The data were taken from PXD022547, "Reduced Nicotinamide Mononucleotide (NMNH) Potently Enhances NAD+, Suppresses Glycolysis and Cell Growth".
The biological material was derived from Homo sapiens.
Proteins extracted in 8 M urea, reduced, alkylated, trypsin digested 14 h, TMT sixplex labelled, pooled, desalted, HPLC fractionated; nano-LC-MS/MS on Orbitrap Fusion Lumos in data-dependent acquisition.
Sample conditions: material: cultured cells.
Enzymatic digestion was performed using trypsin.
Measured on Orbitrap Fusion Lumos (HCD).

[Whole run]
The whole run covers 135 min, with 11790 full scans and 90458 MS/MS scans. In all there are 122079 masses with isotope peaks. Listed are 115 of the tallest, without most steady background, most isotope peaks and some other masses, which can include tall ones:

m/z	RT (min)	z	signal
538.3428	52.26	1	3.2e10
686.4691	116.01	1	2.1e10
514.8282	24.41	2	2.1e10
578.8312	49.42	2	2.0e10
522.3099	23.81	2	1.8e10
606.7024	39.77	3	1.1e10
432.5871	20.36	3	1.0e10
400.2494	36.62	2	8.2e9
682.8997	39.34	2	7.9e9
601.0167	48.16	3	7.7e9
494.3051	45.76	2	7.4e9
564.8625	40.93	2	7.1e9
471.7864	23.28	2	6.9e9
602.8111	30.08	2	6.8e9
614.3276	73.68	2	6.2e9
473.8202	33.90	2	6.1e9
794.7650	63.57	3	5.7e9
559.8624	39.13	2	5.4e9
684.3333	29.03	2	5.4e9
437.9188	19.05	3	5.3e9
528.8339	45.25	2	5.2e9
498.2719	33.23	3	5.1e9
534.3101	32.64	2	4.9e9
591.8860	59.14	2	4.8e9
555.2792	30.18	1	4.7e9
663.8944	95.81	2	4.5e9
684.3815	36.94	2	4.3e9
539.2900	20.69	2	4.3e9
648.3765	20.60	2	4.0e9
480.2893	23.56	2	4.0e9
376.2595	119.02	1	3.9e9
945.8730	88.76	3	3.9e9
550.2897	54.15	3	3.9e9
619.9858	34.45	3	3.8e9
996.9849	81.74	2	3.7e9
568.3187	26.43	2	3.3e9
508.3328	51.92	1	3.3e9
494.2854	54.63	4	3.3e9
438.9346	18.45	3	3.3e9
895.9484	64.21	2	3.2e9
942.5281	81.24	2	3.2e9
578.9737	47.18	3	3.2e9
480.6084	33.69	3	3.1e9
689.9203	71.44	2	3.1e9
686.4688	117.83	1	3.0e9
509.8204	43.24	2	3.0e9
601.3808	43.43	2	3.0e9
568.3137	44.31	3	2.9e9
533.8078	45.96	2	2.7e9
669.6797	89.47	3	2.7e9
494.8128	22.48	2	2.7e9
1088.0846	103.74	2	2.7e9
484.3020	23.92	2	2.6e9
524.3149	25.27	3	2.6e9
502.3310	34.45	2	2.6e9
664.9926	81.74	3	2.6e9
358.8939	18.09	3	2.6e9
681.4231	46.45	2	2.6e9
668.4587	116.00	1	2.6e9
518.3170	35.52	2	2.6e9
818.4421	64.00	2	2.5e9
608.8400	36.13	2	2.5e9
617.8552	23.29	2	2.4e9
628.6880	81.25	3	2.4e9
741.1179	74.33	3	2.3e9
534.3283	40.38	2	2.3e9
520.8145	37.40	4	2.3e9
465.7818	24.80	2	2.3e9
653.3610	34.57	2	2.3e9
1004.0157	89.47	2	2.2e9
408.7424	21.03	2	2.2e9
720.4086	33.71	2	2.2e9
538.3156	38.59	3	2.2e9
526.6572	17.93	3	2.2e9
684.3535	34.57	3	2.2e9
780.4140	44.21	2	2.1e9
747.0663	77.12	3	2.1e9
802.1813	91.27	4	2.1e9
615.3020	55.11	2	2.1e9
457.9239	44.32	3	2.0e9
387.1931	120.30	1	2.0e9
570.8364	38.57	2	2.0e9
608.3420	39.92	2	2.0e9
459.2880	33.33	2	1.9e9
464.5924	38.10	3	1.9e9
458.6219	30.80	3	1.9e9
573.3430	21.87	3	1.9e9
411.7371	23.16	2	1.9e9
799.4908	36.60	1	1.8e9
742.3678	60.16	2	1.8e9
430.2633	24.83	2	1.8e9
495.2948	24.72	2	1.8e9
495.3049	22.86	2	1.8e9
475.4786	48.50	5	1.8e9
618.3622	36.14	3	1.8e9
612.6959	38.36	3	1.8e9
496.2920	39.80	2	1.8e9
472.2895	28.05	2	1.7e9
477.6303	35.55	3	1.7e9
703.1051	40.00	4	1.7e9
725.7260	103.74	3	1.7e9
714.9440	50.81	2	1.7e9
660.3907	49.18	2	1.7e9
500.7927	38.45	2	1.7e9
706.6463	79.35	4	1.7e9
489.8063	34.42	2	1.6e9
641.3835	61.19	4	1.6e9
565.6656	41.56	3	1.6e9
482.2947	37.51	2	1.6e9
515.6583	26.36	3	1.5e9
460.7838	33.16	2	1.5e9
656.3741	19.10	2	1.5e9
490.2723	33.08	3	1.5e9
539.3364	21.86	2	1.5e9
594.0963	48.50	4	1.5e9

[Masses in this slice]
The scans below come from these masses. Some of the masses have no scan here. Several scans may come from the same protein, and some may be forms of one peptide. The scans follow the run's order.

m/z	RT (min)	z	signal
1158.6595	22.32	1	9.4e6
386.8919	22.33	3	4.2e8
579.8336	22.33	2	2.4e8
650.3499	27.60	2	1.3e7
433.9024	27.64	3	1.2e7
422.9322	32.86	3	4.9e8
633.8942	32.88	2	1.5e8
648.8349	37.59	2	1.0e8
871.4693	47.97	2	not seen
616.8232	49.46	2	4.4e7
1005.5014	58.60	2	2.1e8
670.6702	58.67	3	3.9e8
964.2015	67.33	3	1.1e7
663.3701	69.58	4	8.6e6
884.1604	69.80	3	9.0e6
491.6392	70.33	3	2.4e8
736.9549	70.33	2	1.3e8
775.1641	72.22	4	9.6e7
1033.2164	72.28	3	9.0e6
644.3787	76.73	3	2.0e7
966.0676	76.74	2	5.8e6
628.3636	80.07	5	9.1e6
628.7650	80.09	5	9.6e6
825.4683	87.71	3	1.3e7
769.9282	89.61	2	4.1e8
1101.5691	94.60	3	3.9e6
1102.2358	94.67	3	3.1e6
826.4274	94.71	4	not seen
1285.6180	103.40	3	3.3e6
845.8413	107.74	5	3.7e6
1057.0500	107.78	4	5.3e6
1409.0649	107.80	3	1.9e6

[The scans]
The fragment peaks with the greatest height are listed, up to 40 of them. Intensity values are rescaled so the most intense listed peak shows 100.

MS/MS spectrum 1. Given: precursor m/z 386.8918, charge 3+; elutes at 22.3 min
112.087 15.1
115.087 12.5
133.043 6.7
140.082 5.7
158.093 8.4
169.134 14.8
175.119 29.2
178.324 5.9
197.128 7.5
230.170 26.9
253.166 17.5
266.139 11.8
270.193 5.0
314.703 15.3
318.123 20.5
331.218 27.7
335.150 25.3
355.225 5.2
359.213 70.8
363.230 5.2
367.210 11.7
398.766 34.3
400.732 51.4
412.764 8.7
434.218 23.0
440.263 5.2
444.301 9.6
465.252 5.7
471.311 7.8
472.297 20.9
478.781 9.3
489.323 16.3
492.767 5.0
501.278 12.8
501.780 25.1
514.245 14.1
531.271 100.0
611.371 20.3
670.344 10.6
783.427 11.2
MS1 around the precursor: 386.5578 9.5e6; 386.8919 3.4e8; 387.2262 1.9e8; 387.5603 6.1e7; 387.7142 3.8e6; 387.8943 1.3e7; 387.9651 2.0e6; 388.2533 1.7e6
First choice: (+229.16)-EIRPVC(+57.02)R, 0.99
From: Spliceosome RNA helicase DDX39B (DDX39B, Q13838)
Assignments:
112.09  immonium R-NH3
133.04  immonium C(cam)
158.09  y1-NH3
169.13  internal-PV-CO
175.12  y1
197.13  internal-PV
230.17  tag ion
266.14  y4++
270.19  internal-IR
314.70  b3++
318.12  y2-NH3
331.22  a1
335.15  y2
359.21  b1
363.23  b4++
400.73  y6++
412.76  b5++
434.22  y3
444.30  a2
472.30  b2
514.25  y4-NH3
531.27  y4
611.37  b3-NH3
670.34  y5-NH3
783.43  y6-NH3

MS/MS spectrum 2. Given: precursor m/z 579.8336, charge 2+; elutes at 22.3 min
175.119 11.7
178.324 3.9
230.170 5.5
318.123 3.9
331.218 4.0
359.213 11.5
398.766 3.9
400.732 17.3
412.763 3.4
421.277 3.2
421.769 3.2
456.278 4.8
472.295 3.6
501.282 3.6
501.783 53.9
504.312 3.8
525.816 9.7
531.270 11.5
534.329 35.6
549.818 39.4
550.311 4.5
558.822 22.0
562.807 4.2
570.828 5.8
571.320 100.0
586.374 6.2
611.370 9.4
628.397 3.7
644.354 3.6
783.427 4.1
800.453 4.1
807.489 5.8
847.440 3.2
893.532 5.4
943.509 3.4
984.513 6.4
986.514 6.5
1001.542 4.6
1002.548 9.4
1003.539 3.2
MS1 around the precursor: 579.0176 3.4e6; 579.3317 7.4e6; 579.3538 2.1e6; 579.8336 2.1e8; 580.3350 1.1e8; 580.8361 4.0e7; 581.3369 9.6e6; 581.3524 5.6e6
Same neutral mass as scan 1, in a different charge state and at about the same time. Shared peaks include scan 1's b1, b2, b5++, y1, y4 and y6++.
First choice: (+229.16)-EIRPVC(+57.02)R, 0.90
From: Spliceosome RNA helicase DDX39B (DDX39B, Q13838)
Assignments:
175.12  y1
230.17  tag ion
318.12  y2-NH3
331.22  a1
359.21  b1
400.73  y6++
412.76  b5++
472.30  b2
531.27  y4
570.83  prec-H2O++
571.32  prec-NH3++
611.37  b3-NH3
628.40  b3
783.43  y6-NH3
800.45  y6
807.49  b5-NH3

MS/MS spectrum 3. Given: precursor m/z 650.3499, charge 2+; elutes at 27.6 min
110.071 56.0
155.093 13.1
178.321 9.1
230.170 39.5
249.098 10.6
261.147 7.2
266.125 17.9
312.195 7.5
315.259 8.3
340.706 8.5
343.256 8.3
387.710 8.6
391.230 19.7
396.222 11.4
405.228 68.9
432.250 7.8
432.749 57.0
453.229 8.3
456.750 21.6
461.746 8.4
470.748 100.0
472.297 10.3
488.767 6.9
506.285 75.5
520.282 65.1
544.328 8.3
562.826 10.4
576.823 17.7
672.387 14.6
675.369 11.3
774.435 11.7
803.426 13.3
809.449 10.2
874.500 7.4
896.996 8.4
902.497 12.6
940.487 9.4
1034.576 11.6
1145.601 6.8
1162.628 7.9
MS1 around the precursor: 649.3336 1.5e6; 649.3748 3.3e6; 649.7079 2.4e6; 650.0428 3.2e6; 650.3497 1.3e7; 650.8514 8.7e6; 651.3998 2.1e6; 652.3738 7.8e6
First choice: HQK(+229.16)GEMVLE, 0.99
From: Sphingolipid delta(4)-desaturase DES1 (DEGS1, O15121)
Assignments:
110.07  immonium H
230.17  tag ion
249.10  b2-NH3
261.15  y2
266.13  b2
340.71  b4++
396.22  b5-H2O++
405.23  b5++
461.75  b6-H2O++
470.75  b6++
520.28  b7++
544.33  internal-K(+229.16)GE
576.82  b8++
672.39  internal-QK(+229.16)GE
675.37  internal-K(+229.16)GEM
809.45  b5
940.49  b6
1034.58  y7
1145.60  y8-NH3
1162.63  y8

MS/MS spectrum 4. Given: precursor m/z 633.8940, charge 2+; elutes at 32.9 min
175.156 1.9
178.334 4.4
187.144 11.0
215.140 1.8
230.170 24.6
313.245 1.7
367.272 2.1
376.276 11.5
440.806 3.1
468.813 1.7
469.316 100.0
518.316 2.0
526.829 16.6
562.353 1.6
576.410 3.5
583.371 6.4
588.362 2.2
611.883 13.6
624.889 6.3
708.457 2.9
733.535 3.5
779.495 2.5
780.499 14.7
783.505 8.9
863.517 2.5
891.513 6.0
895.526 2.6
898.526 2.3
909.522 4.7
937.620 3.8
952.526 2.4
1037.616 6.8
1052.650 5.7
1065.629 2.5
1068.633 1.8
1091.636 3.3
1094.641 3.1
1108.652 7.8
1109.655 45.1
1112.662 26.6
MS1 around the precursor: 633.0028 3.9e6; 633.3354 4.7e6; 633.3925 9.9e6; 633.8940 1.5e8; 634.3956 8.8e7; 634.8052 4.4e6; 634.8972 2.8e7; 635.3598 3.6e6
First choice: TLDGFK(+229.16)K(+229.16), 0.98
From: Protein disulfide-isomerase (P4HB, P07237)
Assignments:
187.14  a2
215.14  b2
230.17  tag ion
376.28  y1
469.32  y4++
518.32  y5-NH3++
526.83  y5++
562.35  internal-GFK(+229.16)
583.37  y6++
624.89  prec-H2O++
733.54  y2
863.52  a6
891.51  b6
937.62  y4
1052.65  y5

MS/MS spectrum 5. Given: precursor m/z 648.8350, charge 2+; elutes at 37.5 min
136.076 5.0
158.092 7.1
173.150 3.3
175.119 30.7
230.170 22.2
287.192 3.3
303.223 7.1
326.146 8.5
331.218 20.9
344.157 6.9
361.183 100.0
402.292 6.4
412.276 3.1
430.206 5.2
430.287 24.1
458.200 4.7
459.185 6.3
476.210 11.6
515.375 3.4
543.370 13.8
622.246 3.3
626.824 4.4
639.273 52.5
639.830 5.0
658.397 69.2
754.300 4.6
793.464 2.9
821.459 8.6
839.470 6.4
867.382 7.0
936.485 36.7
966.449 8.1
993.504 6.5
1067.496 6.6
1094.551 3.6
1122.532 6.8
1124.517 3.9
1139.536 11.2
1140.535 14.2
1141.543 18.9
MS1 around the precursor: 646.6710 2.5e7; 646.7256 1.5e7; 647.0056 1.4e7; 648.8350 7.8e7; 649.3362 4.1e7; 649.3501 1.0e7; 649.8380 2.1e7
First choice: (+229.16)-TVIDYN(+0.98)GER, 0.99
From: Protein disulfide-isomerase (P4HB, P07237)
Assignments:
136.08  immonium Y
158.09  y1-NH3
175.12  y1
230.17  tag ion
303.22  a1
331.22  b1
344.16  y3-NH3
361.18  y3
402.29  a2
412.28  b2-H2O
430.29  b2
458.20  y4-H2O
459.19  y4-NH3
476.21  y4
515.38  a3
543.37  b3
622.25  y5-NH3
639.27  y5
639.83  prec-H2O++
658.40  b4
754.30  y6
793.46  a5
821.46  b5
867.38  y7
936.49  b6
966.45  y8
993.50  b7

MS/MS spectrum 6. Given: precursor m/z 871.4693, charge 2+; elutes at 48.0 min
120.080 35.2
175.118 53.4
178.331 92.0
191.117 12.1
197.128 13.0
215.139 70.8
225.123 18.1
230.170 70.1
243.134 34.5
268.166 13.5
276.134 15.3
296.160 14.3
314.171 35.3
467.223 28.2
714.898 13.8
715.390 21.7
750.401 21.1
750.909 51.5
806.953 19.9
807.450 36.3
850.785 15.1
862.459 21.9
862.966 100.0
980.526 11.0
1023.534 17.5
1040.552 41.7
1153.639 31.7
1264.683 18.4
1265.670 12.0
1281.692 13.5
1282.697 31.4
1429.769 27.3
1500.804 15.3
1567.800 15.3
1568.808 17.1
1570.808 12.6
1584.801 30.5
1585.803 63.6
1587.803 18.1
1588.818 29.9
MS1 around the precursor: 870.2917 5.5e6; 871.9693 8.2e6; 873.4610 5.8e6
First choice: ELAFQISK(+229.16)EYER, 0.99
From: Spliceosome RNA helicase DDX39B (DDX39B, Q13838) (or a close relative)
Assignments:
120.08  immonium F
175.12  y1
215.14  a2
225.12  b2-H2O
230.17  tag ion
243.13  b2
276.13  internal-FQ
296.16  b3-H2O
314.17  b3
467.22  y3
714.90  y9++
750.40  y10++
806.95  y11++
807.45  y11++ 13C
862.46  prec-H2O++
862.97  prec-NH3++
1023.53  y6-NH3
1040.55  y6
1153.64  y7
1264.68  y8-NH3
1281.69  y8
1567.80  b11
1568.81  b11 13C

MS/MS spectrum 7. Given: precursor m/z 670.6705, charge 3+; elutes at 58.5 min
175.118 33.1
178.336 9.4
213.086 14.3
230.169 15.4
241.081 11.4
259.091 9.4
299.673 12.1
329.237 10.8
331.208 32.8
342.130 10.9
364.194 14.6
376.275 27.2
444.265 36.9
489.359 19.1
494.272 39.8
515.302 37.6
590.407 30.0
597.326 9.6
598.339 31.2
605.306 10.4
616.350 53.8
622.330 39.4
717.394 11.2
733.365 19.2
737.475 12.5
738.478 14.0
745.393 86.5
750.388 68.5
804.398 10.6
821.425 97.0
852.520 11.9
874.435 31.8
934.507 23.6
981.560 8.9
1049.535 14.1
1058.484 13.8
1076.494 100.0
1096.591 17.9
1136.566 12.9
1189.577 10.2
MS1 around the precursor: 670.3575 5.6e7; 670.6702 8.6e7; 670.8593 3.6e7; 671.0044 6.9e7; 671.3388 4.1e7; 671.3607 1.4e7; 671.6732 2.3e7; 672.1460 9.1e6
First choice: (+229.16)-VDATEESDLAQQYGVR, 0.99
From: Protein disulfide-isomerase (P4HB, P07237)
Assignments:
175.12  y1
230.17  tag ion
241.08  internal-EE-H2O
259.09  internal-EE
329.24  b1
331.21  y3
444.27  b2
494.27  y4
515.30  b3
598.34  b4-H2O
605.31  y5-NH3
616.35  b4
622.33  y5
717.39  a5
733.37  y6-NH3
745.39  b5
750.39  y6
804.40  y7-NH3
821.43  y7
874.44  b6
934.51  y8
1049.54  y9
1058.48  b8-H2O
1076.49  b8
1136.57  y10
1189.58  b9

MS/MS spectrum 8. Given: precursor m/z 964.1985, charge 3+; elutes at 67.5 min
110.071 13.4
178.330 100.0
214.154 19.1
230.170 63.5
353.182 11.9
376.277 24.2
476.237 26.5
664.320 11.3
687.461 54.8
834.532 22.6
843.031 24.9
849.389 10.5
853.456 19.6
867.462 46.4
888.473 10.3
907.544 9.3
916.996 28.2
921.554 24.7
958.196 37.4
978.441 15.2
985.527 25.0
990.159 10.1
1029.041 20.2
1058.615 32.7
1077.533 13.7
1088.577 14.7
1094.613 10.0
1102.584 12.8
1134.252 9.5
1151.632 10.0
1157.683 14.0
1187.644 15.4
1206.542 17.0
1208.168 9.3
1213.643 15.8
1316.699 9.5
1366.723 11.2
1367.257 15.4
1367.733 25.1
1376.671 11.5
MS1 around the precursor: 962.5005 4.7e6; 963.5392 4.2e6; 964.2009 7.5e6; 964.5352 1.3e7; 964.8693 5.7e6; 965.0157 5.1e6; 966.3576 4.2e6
First choice: (+229.16)-MDSTANEVEAVK(+229.16)VHSFPTLK(+229.16), 0.99
From: Protein disulfide-isomerase (P4HB, P07237)
Assignments:
110.07  immonium H
230.17  tag ion
376.28  y1
476.24  b2
664.32  b4
687.46  y4
834.53  y5
843.03  y11++
849.39  b6
867.46  b12++
907.54  y12++
917.00  b13++
921.55  y6
958.20  prec-H2O+++
978.44  b7
985.53  b14++
1029.04  b15++
1058.62  y7
1102.58  b16++
1157.68  y8
1206.54  b9
1208.17  y18++
1376.67  b11

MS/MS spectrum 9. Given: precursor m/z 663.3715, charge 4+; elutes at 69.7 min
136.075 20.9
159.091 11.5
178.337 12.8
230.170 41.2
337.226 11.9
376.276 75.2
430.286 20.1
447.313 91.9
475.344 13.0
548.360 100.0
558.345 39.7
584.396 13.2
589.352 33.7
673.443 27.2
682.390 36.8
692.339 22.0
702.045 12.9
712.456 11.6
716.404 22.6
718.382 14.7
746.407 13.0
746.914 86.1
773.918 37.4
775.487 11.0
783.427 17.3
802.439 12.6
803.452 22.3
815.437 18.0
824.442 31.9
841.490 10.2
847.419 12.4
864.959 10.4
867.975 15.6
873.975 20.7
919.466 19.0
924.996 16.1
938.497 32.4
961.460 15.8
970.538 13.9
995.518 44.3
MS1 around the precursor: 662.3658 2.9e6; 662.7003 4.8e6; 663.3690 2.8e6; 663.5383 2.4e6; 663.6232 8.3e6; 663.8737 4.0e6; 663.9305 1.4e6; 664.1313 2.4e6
First choice: (+229.16)-SLQC(+57.02)ENLK(+229.16)DTVENLTAK(+229.16), 0.99
From: Sperm-associated antigen 5 (SPAG5, Q96R06)
Assignments:
230.17  tag ion
376.28  y1
430.29  b2
447.31  y2
548.36  y3
558.35  b3
716.40  b8++
718.38  b4
773.92  b9++
775.49  y5
815.44  b10-H2O++
824.44  b10++
847.42  b5
873.98  b11++
938.50  b12++
961.46  b6
995.52  b13++

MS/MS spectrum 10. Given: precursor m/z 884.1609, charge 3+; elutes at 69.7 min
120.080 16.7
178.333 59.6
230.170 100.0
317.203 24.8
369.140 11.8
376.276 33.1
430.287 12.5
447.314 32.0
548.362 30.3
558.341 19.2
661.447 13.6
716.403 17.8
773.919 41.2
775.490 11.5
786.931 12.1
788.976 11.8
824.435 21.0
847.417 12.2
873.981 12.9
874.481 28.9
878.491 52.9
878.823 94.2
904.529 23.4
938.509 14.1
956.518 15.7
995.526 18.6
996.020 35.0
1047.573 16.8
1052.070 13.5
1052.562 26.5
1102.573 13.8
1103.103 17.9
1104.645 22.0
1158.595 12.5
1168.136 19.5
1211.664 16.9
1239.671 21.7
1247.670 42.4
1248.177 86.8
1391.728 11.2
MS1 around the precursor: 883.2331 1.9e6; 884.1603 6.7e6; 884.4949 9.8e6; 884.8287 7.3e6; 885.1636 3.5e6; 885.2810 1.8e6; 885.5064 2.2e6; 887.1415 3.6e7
The same neutral mass as scan 9, in a different charge state and at about the same time. The peaks in common include scan 9's b10++, b11++, b12++, b13++, y1, y2, y3 and y5.
First choice: (+229.16)-SLQC(+57.02)ENLK(+229.16)DTVENLTAK(+229.16), 0.99
From: Sperm-associated antigen 5 (SPAG5, Q96R06)
Assignments:
230.17  tag ion
317.20  b1
376.28  y1
430.29  b2
447.31  y2
548.36  y3
558.34  b3
661.45  y4
716.40  b8++
773.92  b9++
775.49  y5
788.98  y10++
824.44  b10++
847.42  b5
873.98  b11++
878.49  prec-NH3+++
878.82  prec-NH3+++ 13C
904.53  y6
938.51  b12++
995.53  b13++
996.02  b13++ 13C
1052.07  b14++
1102.57  b15++
1104.65  y8

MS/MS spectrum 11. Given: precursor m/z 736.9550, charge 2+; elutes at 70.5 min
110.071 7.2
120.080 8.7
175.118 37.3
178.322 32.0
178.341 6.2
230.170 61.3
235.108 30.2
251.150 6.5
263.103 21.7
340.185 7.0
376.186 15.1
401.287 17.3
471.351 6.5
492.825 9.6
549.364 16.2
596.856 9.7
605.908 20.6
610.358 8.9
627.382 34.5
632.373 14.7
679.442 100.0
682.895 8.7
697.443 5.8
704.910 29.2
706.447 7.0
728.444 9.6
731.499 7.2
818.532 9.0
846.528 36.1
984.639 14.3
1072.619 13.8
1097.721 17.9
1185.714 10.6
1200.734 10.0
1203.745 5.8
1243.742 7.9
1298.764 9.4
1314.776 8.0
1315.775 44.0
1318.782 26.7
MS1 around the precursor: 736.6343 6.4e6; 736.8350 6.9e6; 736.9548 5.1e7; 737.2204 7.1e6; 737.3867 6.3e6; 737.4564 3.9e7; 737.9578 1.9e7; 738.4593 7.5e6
First choice: DFLLK(+229.16)PELLR, 0.99
From: Spliceosome RNA helicase DDX39B (DDX39B, Q13838) (or a close relative)
Assignments:
120.08  immonium F
175.12  y1
230.17  tag ion
235.11  a2
263.10  b2
340.19  internal-PEL
376.19  b3
401.29  y3
471.35  internal-LK(+229.16)
492.83  y6++
549.36  y7++
605.91  y8++
610.36  y5-NH3
627.38  y5
679.44  y9++
697.44  internal-LK(+229.16)PE
728.44  prec-NH3++
731.50  internal-FLLK(+229.16)
818.53  a5
846.53  b5
984.64  y6
1072.62  b7
1097.72  y7
1185.71  b8

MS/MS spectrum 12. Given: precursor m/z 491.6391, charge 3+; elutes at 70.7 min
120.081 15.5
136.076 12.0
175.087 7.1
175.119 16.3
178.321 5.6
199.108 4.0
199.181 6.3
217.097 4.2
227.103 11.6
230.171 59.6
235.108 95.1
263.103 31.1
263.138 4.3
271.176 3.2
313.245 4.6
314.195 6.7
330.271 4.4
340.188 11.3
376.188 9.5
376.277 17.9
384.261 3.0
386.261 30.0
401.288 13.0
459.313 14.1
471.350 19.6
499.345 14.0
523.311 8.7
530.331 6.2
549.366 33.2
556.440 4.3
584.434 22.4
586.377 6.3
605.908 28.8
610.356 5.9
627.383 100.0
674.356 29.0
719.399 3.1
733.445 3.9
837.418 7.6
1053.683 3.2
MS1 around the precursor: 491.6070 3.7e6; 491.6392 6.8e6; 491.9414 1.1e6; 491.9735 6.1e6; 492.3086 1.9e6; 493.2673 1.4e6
Same neutral mass as scan 11, in a different charge state and at about the same time. Shared peaks include that scan's b2, b3, y1, y3, y5, y7++ and y8++.
First choice: DFLLK(+229.16)PELLR, 0.99
From: Spliceosome RNA helicase DDX39B (DDX39B, Q13838) (or a close relative)
Assignments:
120.08  immonium F
175.12  y1
199.11  internal-PE-CO
227.10  internal-PE
230.17  tag ion
235.11  a2
263.10  b2
271.18  y2-NH3
314.20  y5++
340.19  internal-PEL
376.19  b3
384.26  y3-NH3
401.29  y3
471.35  internal-LK(+229.16)
530.33  y4
549.37  y7++
584.43  internal-LLK(+229.16)
605.91  y8++
610.36  y5-NH3
627.38  y5

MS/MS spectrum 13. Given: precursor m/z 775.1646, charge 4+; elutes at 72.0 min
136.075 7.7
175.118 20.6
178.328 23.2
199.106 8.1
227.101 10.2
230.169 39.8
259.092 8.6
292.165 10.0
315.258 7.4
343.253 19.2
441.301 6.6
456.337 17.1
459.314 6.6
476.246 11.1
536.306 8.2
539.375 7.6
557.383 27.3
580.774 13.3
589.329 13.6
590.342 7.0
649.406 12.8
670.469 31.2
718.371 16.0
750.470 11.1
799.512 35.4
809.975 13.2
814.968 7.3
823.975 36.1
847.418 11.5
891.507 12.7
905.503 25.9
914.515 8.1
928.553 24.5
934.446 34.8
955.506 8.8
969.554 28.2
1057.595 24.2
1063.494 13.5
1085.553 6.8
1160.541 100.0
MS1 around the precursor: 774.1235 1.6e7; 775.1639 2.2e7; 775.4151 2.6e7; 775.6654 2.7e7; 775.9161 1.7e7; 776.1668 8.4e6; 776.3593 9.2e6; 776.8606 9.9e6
First choice: LITLEEEMTK(+229.16)YK(+229.16)PESEELTAER, 0.90
From: Protein disulfide-isomerase (P4HB, P07237)
Assignments:
136.08  immonium Y
175.12  y1
230.17  tag ion
441.30  b4
476.25  y4
580.77  y10++
589.33  y5
718.37  y6
847.42  y7
934.45  y8
969.55  b12++
1063.49  y9
1160.54  y10

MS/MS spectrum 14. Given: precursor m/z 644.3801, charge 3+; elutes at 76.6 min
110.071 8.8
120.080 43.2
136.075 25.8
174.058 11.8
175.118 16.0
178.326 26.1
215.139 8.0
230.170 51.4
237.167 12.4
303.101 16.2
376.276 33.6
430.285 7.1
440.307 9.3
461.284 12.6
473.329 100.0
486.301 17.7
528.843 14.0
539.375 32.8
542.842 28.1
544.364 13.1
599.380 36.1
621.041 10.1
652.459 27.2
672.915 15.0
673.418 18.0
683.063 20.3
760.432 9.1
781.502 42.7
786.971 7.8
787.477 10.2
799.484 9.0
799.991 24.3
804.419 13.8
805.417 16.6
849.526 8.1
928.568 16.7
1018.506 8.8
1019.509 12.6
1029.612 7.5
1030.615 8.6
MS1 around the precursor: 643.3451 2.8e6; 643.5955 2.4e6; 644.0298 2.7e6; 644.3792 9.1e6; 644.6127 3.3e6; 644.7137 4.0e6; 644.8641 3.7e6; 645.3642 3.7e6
First choice: (+229.16)-PLVIEFTEQTAPK(+229.16), 0.99
From: Protein disulfide-isomerase (P4HB, P07237)
Assignments:
120.08  immonium F
230.17  tag ion
237.17  y2++
376.28  y1
440.31  b2
473.33  y2
539.38  b3
544.36  y3
652.46  b4
781.50  b5
928.57  b6
1029.61  b7
1030.62  b7 13C

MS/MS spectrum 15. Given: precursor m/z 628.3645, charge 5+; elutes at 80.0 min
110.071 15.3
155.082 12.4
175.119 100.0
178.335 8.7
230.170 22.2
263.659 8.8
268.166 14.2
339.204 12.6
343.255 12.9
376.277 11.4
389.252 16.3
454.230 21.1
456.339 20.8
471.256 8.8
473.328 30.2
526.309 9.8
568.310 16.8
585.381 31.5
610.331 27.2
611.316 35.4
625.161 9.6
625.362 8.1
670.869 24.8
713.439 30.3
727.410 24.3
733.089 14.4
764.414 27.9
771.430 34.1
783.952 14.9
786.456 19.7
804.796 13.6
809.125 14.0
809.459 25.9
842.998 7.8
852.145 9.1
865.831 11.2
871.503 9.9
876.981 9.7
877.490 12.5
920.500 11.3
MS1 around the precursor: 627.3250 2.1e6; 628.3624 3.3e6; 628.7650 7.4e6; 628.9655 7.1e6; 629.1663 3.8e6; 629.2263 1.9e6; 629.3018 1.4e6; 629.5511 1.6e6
First choice: (+229.16)-ILEQIDK(+229.16)SGELISLREEVTHLTR, 0.99
From: Sperm-associated antigen 5 (SPAG5, Q96R06)
Assignments:
110.07  immonium H
175.12  y1
230.17  tag ion
263.66  y4++
343.26  b1
389.25  y3
456.34  b2
526.31  y4
585.38  b3
610.33  y5-NH3
670.87  y11++
713.44  b4
727.41  y12++
733.09  y17+++
771.43  y18+++
783.95  y13++
786.46  b10++
804.80  b17+++
809.13  y19+++
809.46  y19+++ 13C
843.00  b11++
871.50  b19+++
876.98  y15++
877.49  y15++ 13C
920.50  y16++

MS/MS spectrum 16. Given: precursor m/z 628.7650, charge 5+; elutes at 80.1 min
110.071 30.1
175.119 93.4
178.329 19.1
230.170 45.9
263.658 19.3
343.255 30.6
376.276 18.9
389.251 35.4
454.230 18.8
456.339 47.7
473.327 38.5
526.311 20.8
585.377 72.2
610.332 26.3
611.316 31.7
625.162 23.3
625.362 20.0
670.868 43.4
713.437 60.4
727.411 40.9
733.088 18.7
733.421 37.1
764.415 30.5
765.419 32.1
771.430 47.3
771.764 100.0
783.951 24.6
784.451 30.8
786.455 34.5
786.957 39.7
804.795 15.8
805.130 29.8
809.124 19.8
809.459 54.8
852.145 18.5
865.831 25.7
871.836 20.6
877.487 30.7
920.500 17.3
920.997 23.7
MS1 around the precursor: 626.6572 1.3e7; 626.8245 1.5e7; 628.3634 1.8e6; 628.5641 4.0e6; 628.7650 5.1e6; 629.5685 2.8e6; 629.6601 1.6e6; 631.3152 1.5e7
First choice: (+229.16)-ILEQIDK(+229.16)SGELISLREEVTHLTR with an M+2 precursor, 0.99
From: Sperm-associated antigen 5 (SPAG5, Q96R06)
Assignments:
110.07  immonium H
175.12  y1
230.17  tag ion
263.66  y4++
343.26  b1
389.25  y3
456.34  b2
526.31  y4
585.38  b3
610.33  y5-NH3
670.87  y11++
713.44  b4
727.41  y12++
733.09  y17+++
733.42  y17+++ 13C
771.43  y18+++
771.76  y18+++ 13C
783.95  y13++
784.45  y13++ 13C
786.46  b10++
786.96  b10++ 13C
804.80  b17+++
805.13  b17+++ 13C
809.12  y19+++
809.46  y19+++ 13C
920.50  y16++
921.00  y16++ 13C

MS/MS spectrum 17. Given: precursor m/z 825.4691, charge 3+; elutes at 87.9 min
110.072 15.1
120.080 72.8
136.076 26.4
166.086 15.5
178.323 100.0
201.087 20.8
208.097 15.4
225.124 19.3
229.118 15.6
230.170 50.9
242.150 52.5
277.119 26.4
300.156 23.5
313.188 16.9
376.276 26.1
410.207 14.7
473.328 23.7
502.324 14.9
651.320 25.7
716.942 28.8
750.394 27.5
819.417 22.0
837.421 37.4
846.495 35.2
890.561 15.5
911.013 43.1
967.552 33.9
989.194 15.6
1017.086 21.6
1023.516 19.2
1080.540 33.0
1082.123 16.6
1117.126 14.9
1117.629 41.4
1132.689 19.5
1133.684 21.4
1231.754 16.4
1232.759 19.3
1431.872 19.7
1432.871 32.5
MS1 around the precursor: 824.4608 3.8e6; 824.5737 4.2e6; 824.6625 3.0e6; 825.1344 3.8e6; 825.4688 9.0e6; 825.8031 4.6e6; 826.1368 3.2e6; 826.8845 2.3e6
First choice: not identified

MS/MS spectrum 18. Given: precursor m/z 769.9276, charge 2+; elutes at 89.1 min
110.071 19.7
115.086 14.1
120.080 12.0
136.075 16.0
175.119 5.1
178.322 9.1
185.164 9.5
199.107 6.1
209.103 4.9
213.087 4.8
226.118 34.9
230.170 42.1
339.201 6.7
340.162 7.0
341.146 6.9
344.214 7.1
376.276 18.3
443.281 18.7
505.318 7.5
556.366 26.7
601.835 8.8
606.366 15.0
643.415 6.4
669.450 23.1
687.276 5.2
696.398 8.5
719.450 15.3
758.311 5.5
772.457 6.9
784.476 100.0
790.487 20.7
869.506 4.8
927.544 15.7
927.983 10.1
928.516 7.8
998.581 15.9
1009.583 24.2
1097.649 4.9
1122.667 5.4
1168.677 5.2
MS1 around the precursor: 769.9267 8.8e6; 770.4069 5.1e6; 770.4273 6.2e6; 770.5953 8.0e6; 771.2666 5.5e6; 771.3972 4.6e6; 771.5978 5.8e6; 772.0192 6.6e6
First choice: not identified
Some peaks fit a peptide that may have been co-isolated: (+229.16)-NVLLDPQLVPGGGASEMAVAHALTEK(+229.16) (4+), giving y1 376.28, b2 443.28, y2 505.32, b3 556.37, y3 606.37, b4 669.45, y4 719.45, b5 784.48, y5 790.49, y6 927.54, y7 998.58, b7 1009.58, y8 1097.65, b8 1122.67

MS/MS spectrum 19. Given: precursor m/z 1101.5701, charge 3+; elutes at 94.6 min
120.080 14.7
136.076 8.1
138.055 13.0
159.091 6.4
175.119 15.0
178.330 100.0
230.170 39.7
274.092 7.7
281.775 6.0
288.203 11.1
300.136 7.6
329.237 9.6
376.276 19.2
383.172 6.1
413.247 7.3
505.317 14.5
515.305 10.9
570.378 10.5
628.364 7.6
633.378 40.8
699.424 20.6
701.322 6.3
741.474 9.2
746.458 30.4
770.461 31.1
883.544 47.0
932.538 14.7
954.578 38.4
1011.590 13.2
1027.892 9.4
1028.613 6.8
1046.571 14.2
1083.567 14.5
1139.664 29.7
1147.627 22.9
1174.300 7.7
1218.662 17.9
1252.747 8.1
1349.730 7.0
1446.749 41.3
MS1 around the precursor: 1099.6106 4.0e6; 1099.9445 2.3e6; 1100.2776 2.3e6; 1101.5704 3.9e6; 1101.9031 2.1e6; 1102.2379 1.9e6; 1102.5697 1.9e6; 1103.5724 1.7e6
First choice: (+229.16)-VLQEALAGQLDSNC(+57.02)QPMATNWIQEK(+229.16), 0.99
From: Sperm-associated antigen 5 (SPAG5, Q96R06)
Assignments:
159.09  immonium W
230.17  tag ion
300.14  internal-PMA
329.24  b1
376.28  y1
505.32  y2
570.38  b3
633.38  y3
699.42  b4
746.46  y4
770.46  b5
883.54  b6
932.54  y5
954.58  b7
1011.59  b8
1046.57  y6
1139.66  b9
1147.63  y7
1218.66  y8
1252.75  b10
1349.73  y9
1446.75  y10

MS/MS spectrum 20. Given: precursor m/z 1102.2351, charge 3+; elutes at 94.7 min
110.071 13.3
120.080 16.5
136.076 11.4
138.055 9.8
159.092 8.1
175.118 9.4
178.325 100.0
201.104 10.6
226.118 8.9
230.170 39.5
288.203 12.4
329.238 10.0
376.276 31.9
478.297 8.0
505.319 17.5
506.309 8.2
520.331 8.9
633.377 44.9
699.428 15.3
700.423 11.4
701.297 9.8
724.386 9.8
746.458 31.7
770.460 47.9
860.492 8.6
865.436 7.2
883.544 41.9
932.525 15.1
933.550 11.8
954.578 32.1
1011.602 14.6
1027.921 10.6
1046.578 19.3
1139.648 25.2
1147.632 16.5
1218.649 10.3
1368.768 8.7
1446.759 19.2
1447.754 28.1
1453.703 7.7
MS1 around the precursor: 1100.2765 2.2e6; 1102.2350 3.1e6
First choice: (+229.16)-VLQEALAGQLDSNC(+57.02)QPMATNWIQEK(+229.16) with an M+2 precursor, 0.90 or (+229.16)-VLQEALAGQLDSN(+0.98)C(+57.02)QPMATNWIQEK(+229.16) with an M+1 precursor, 0.05
The extra dalton could be deamidation or an isotope peak.
From: Sperm-associated antigen 5 (SPAG5, Q96R06)
Assignments (top candidate):
159.09  immonium W
226.12  internal-QP
230.17  tag ion
329.24  b1
376.28  y1
505.32  y2
633.38  y3
699.43  b4
746.46  y4
770.46  b5
883.54  b6
932.53  y5
954.58  b7
1011.60  b8
1046.58  y6
1139.65  b9
1147.63  y7
1218.65  y8
1446.76  y10
1447.75  y10 13C

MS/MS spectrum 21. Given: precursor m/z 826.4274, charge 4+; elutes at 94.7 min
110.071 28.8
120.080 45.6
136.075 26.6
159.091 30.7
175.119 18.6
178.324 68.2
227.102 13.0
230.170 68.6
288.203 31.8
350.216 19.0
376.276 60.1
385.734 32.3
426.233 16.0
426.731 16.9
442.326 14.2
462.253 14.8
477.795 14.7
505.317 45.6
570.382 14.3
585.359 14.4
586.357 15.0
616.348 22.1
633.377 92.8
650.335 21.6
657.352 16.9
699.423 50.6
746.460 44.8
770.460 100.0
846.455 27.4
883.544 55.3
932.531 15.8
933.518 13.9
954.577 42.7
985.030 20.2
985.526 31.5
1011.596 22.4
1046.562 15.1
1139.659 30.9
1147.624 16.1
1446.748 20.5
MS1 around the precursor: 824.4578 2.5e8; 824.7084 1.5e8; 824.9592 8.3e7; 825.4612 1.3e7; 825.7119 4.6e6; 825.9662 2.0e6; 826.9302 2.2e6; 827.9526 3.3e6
The same neutral mass as scan 19, in a different charge state and at about the same time. Shared peaks include that scan's y1, y2, y3, y4, y5, y6, y7 and y10.
First choice: (+229.16)-VLQEALAGQLDSNC(+57.02)QPMATNWIQEK(+229.16), 0.99
From: Sperm-associated antigen 5 (SPAG5, Q96R06)
Assignments:
159.09  immonium W
230.17  tag ion
376.28  y1
442.33  b2
505.32  y2
570.38  b3
616.35  y3-NH3
633.38  y3
699.42  b4
746.46  y4
770.46  b5
883.54  b6
932.53  y5
954.58  b7
1011.60  b8
1046.56  y6
1139.66  b9
1147.62  y7
1446.75  y10

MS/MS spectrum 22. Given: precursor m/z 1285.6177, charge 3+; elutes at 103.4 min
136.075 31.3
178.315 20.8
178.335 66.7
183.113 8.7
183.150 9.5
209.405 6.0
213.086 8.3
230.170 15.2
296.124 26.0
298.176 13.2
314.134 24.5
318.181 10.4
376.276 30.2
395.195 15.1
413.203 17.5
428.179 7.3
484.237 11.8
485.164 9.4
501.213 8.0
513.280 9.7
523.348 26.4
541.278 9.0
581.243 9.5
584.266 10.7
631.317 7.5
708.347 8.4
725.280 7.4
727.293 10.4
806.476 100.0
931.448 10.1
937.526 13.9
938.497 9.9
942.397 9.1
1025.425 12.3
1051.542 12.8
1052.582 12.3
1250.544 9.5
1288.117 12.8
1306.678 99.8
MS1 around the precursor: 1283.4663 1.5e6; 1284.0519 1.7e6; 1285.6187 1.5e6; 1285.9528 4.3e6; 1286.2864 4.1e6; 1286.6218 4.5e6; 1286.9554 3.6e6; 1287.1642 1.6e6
First choice: unknown

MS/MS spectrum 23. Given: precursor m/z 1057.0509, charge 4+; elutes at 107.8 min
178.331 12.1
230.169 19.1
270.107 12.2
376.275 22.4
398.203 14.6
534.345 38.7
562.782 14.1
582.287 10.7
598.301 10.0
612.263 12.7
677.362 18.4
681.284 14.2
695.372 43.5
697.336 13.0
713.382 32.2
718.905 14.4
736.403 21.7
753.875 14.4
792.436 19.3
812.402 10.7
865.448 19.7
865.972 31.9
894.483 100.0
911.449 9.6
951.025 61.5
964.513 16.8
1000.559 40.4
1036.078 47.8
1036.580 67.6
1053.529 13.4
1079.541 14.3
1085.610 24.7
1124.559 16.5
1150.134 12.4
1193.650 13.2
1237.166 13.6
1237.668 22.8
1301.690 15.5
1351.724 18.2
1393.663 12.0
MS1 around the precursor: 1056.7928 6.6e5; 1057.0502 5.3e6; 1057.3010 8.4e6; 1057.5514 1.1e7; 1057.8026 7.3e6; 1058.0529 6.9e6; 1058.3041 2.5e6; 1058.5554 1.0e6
First choice: TGPAATTLPDGAAAESLVESSEVAVIGFFK(+229.16)DVESDSAK(+229.16), 0.99
From: Protein disulfide-isomerase (P4HB, P07237)
Assignments:
230.17  tag ion
270.11  internal-PDG
376.28  y1
398.20  b5
534.35  y3
582.29  b7-H2O
695.37  b8-H2O
713.38  b8
718.91  y9++
736.40  y5
792.44  y10++
865.45  y6
865.97  y11++
894.48  y12++
951.03  y13++
964.51  y7
1000.56  y14++
1036.08  y15++
1036.58  y15++ 13C
1053.53  b12
1079.54  y8
1085.61  y16++
1124.56  b13
1150.13  y17++
1193.65  y18++
1237.17  y19++
1237.67  y19++ 13C
1301.69  y20++
1393.66  b16-H2O

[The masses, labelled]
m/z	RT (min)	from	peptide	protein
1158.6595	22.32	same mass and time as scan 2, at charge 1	(+229.16)-EIRPVC(+57.02)R	DDX39B
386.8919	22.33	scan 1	(+229.16)-EIRPVC(+57.02)R	DDX39B
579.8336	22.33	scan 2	(+229.16)-EIRPVC(+57.02)R	DDX39B
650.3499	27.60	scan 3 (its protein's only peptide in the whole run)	HQK(+229.16)GEMVLE	DEGS1 (rests on one peptide)
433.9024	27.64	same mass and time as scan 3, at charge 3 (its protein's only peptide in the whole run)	HQK(+229.16)GEMVLE	DEGS1 (rests on one peptide)
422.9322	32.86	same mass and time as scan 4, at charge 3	TLDGFK(+229.16)K(+229.16)	P4HB
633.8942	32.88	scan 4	TLDGFK(+229.16)K(+229.16)	P4HB
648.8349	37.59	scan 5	(+229.16)-TVIDYN(+0.98)GER	P4HB
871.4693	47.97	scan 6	ELAFQISK(+229.16)EYER	DDX39B (or a close relative)
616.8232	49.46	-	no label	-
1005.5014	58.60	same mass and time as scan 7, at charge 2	(+229.16)-VDATEESDLAQQYGVR	P4HB
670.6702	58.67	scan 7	(+229.16)-VDATEESDLAQQYGVR	P4HB
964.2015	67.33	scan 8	(+229.16)-MDSTANEVEAVK(+229.16)VHSFPTLK(+229.16)	P4HB
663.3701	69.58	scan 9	(+229.16)-SLQC(+57.02)ENLK(+229.16)DTVENLTAK(+229.16)	SPAG5
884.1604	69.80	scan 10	(+229.16)-SLQC(+57.02)ENLK(+229.16)DTVENLTAK(+229.16)	SPAG5
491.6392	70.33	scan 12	DFLLK(+229.16)PELLR	DDX39B (or a close relative)
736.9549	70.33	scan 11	DFLLK(+229.16)PELLR	DDX39B (or a close relative)
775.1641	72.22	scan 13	LITLEEEMTK(+229.16)YK(+229.16)PESEELTAER	P4HB
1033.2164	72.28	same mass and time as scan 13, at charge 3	LITLEEEMTK(+229.16)YK(+229.16)PESEELTAER	P4HB
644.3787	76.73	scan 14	(+229.16)-PLVIEFTEQTAPK(+229.16)	P4HB
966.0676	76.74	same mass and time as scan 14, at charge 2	(+229.16)-PLVIEFTEQTAPK(+229.16)	P4HB
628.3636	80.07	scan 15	(+229.16)-ILEQIDK(+229.16)SGELISLREEVTHLTR	SPAG5
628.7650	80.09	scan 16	(+229.16)-ILEQIDK(+229.16)SGELISLREEVTHLTR with an M+2 precursor	SPAG5
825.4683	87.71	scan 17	no label	-
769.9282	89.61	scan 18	no label	-
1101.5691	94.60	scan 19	(+229.16)-VLQEALAGQLDSNC(+57.02)QPMATNWIQEK(+229.16)	SPAG5
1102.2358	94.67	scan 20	(+229.16)-VLQEALAGQLDSNC(+57.02)QPMATNWIQEK(+229.16) with an M+2 precursor	SPAG5
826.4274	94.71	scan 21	(+229.16)-VLQEALAGQLDSNC(+57.02)QPMATNWIQEK(+229.16)	SPAG5
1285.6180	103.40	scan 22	no label	-
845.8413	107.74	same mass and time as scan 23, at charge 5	TGPAATTLPDGAAAESLVESSEVAVIGFFK(+229.16)DVESDSAK(+229.16)	P4HB
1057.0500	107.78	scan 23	TGPAATTLPDGAAAESLVESSEVAVIGFFK(+229.16)DVESDSAK(+229.16)	P4HB
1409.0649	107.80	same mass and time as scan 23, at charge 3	TGPAATTLPDGAAAESLVESSEVAVIGFFK(+229.16)DVESDSAK(+229.16)	P4HB

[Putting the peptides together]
- Scans 1, 2, 6, 11 and 12: 3 peptides of Spliceosome RNA helicase DDX39B (DDX39B, Q13838). These scans cover residues 49-58, 124-135 and 234-240 of its 428 residues. 2 of the peptides could also come from a close relative.
- Scans 4, 5, 7, 8, 13, 14 and 23: 7 peptides of Protein disulfide-isomerase (P4HB, P07237). These scans cover residues 82-97, 133-170, 235-247, 317-338, 425-444 and 453-468 of its 508 residues.
- Scans 9, 10, 15, 16, 19, 20 and 21: 3 peptides of Sperm-associated antigen 5 (SPAG5, Q96R06). These scans cover residues 835-851, 1055-1077 and 1088-1112 of its 1193 residues.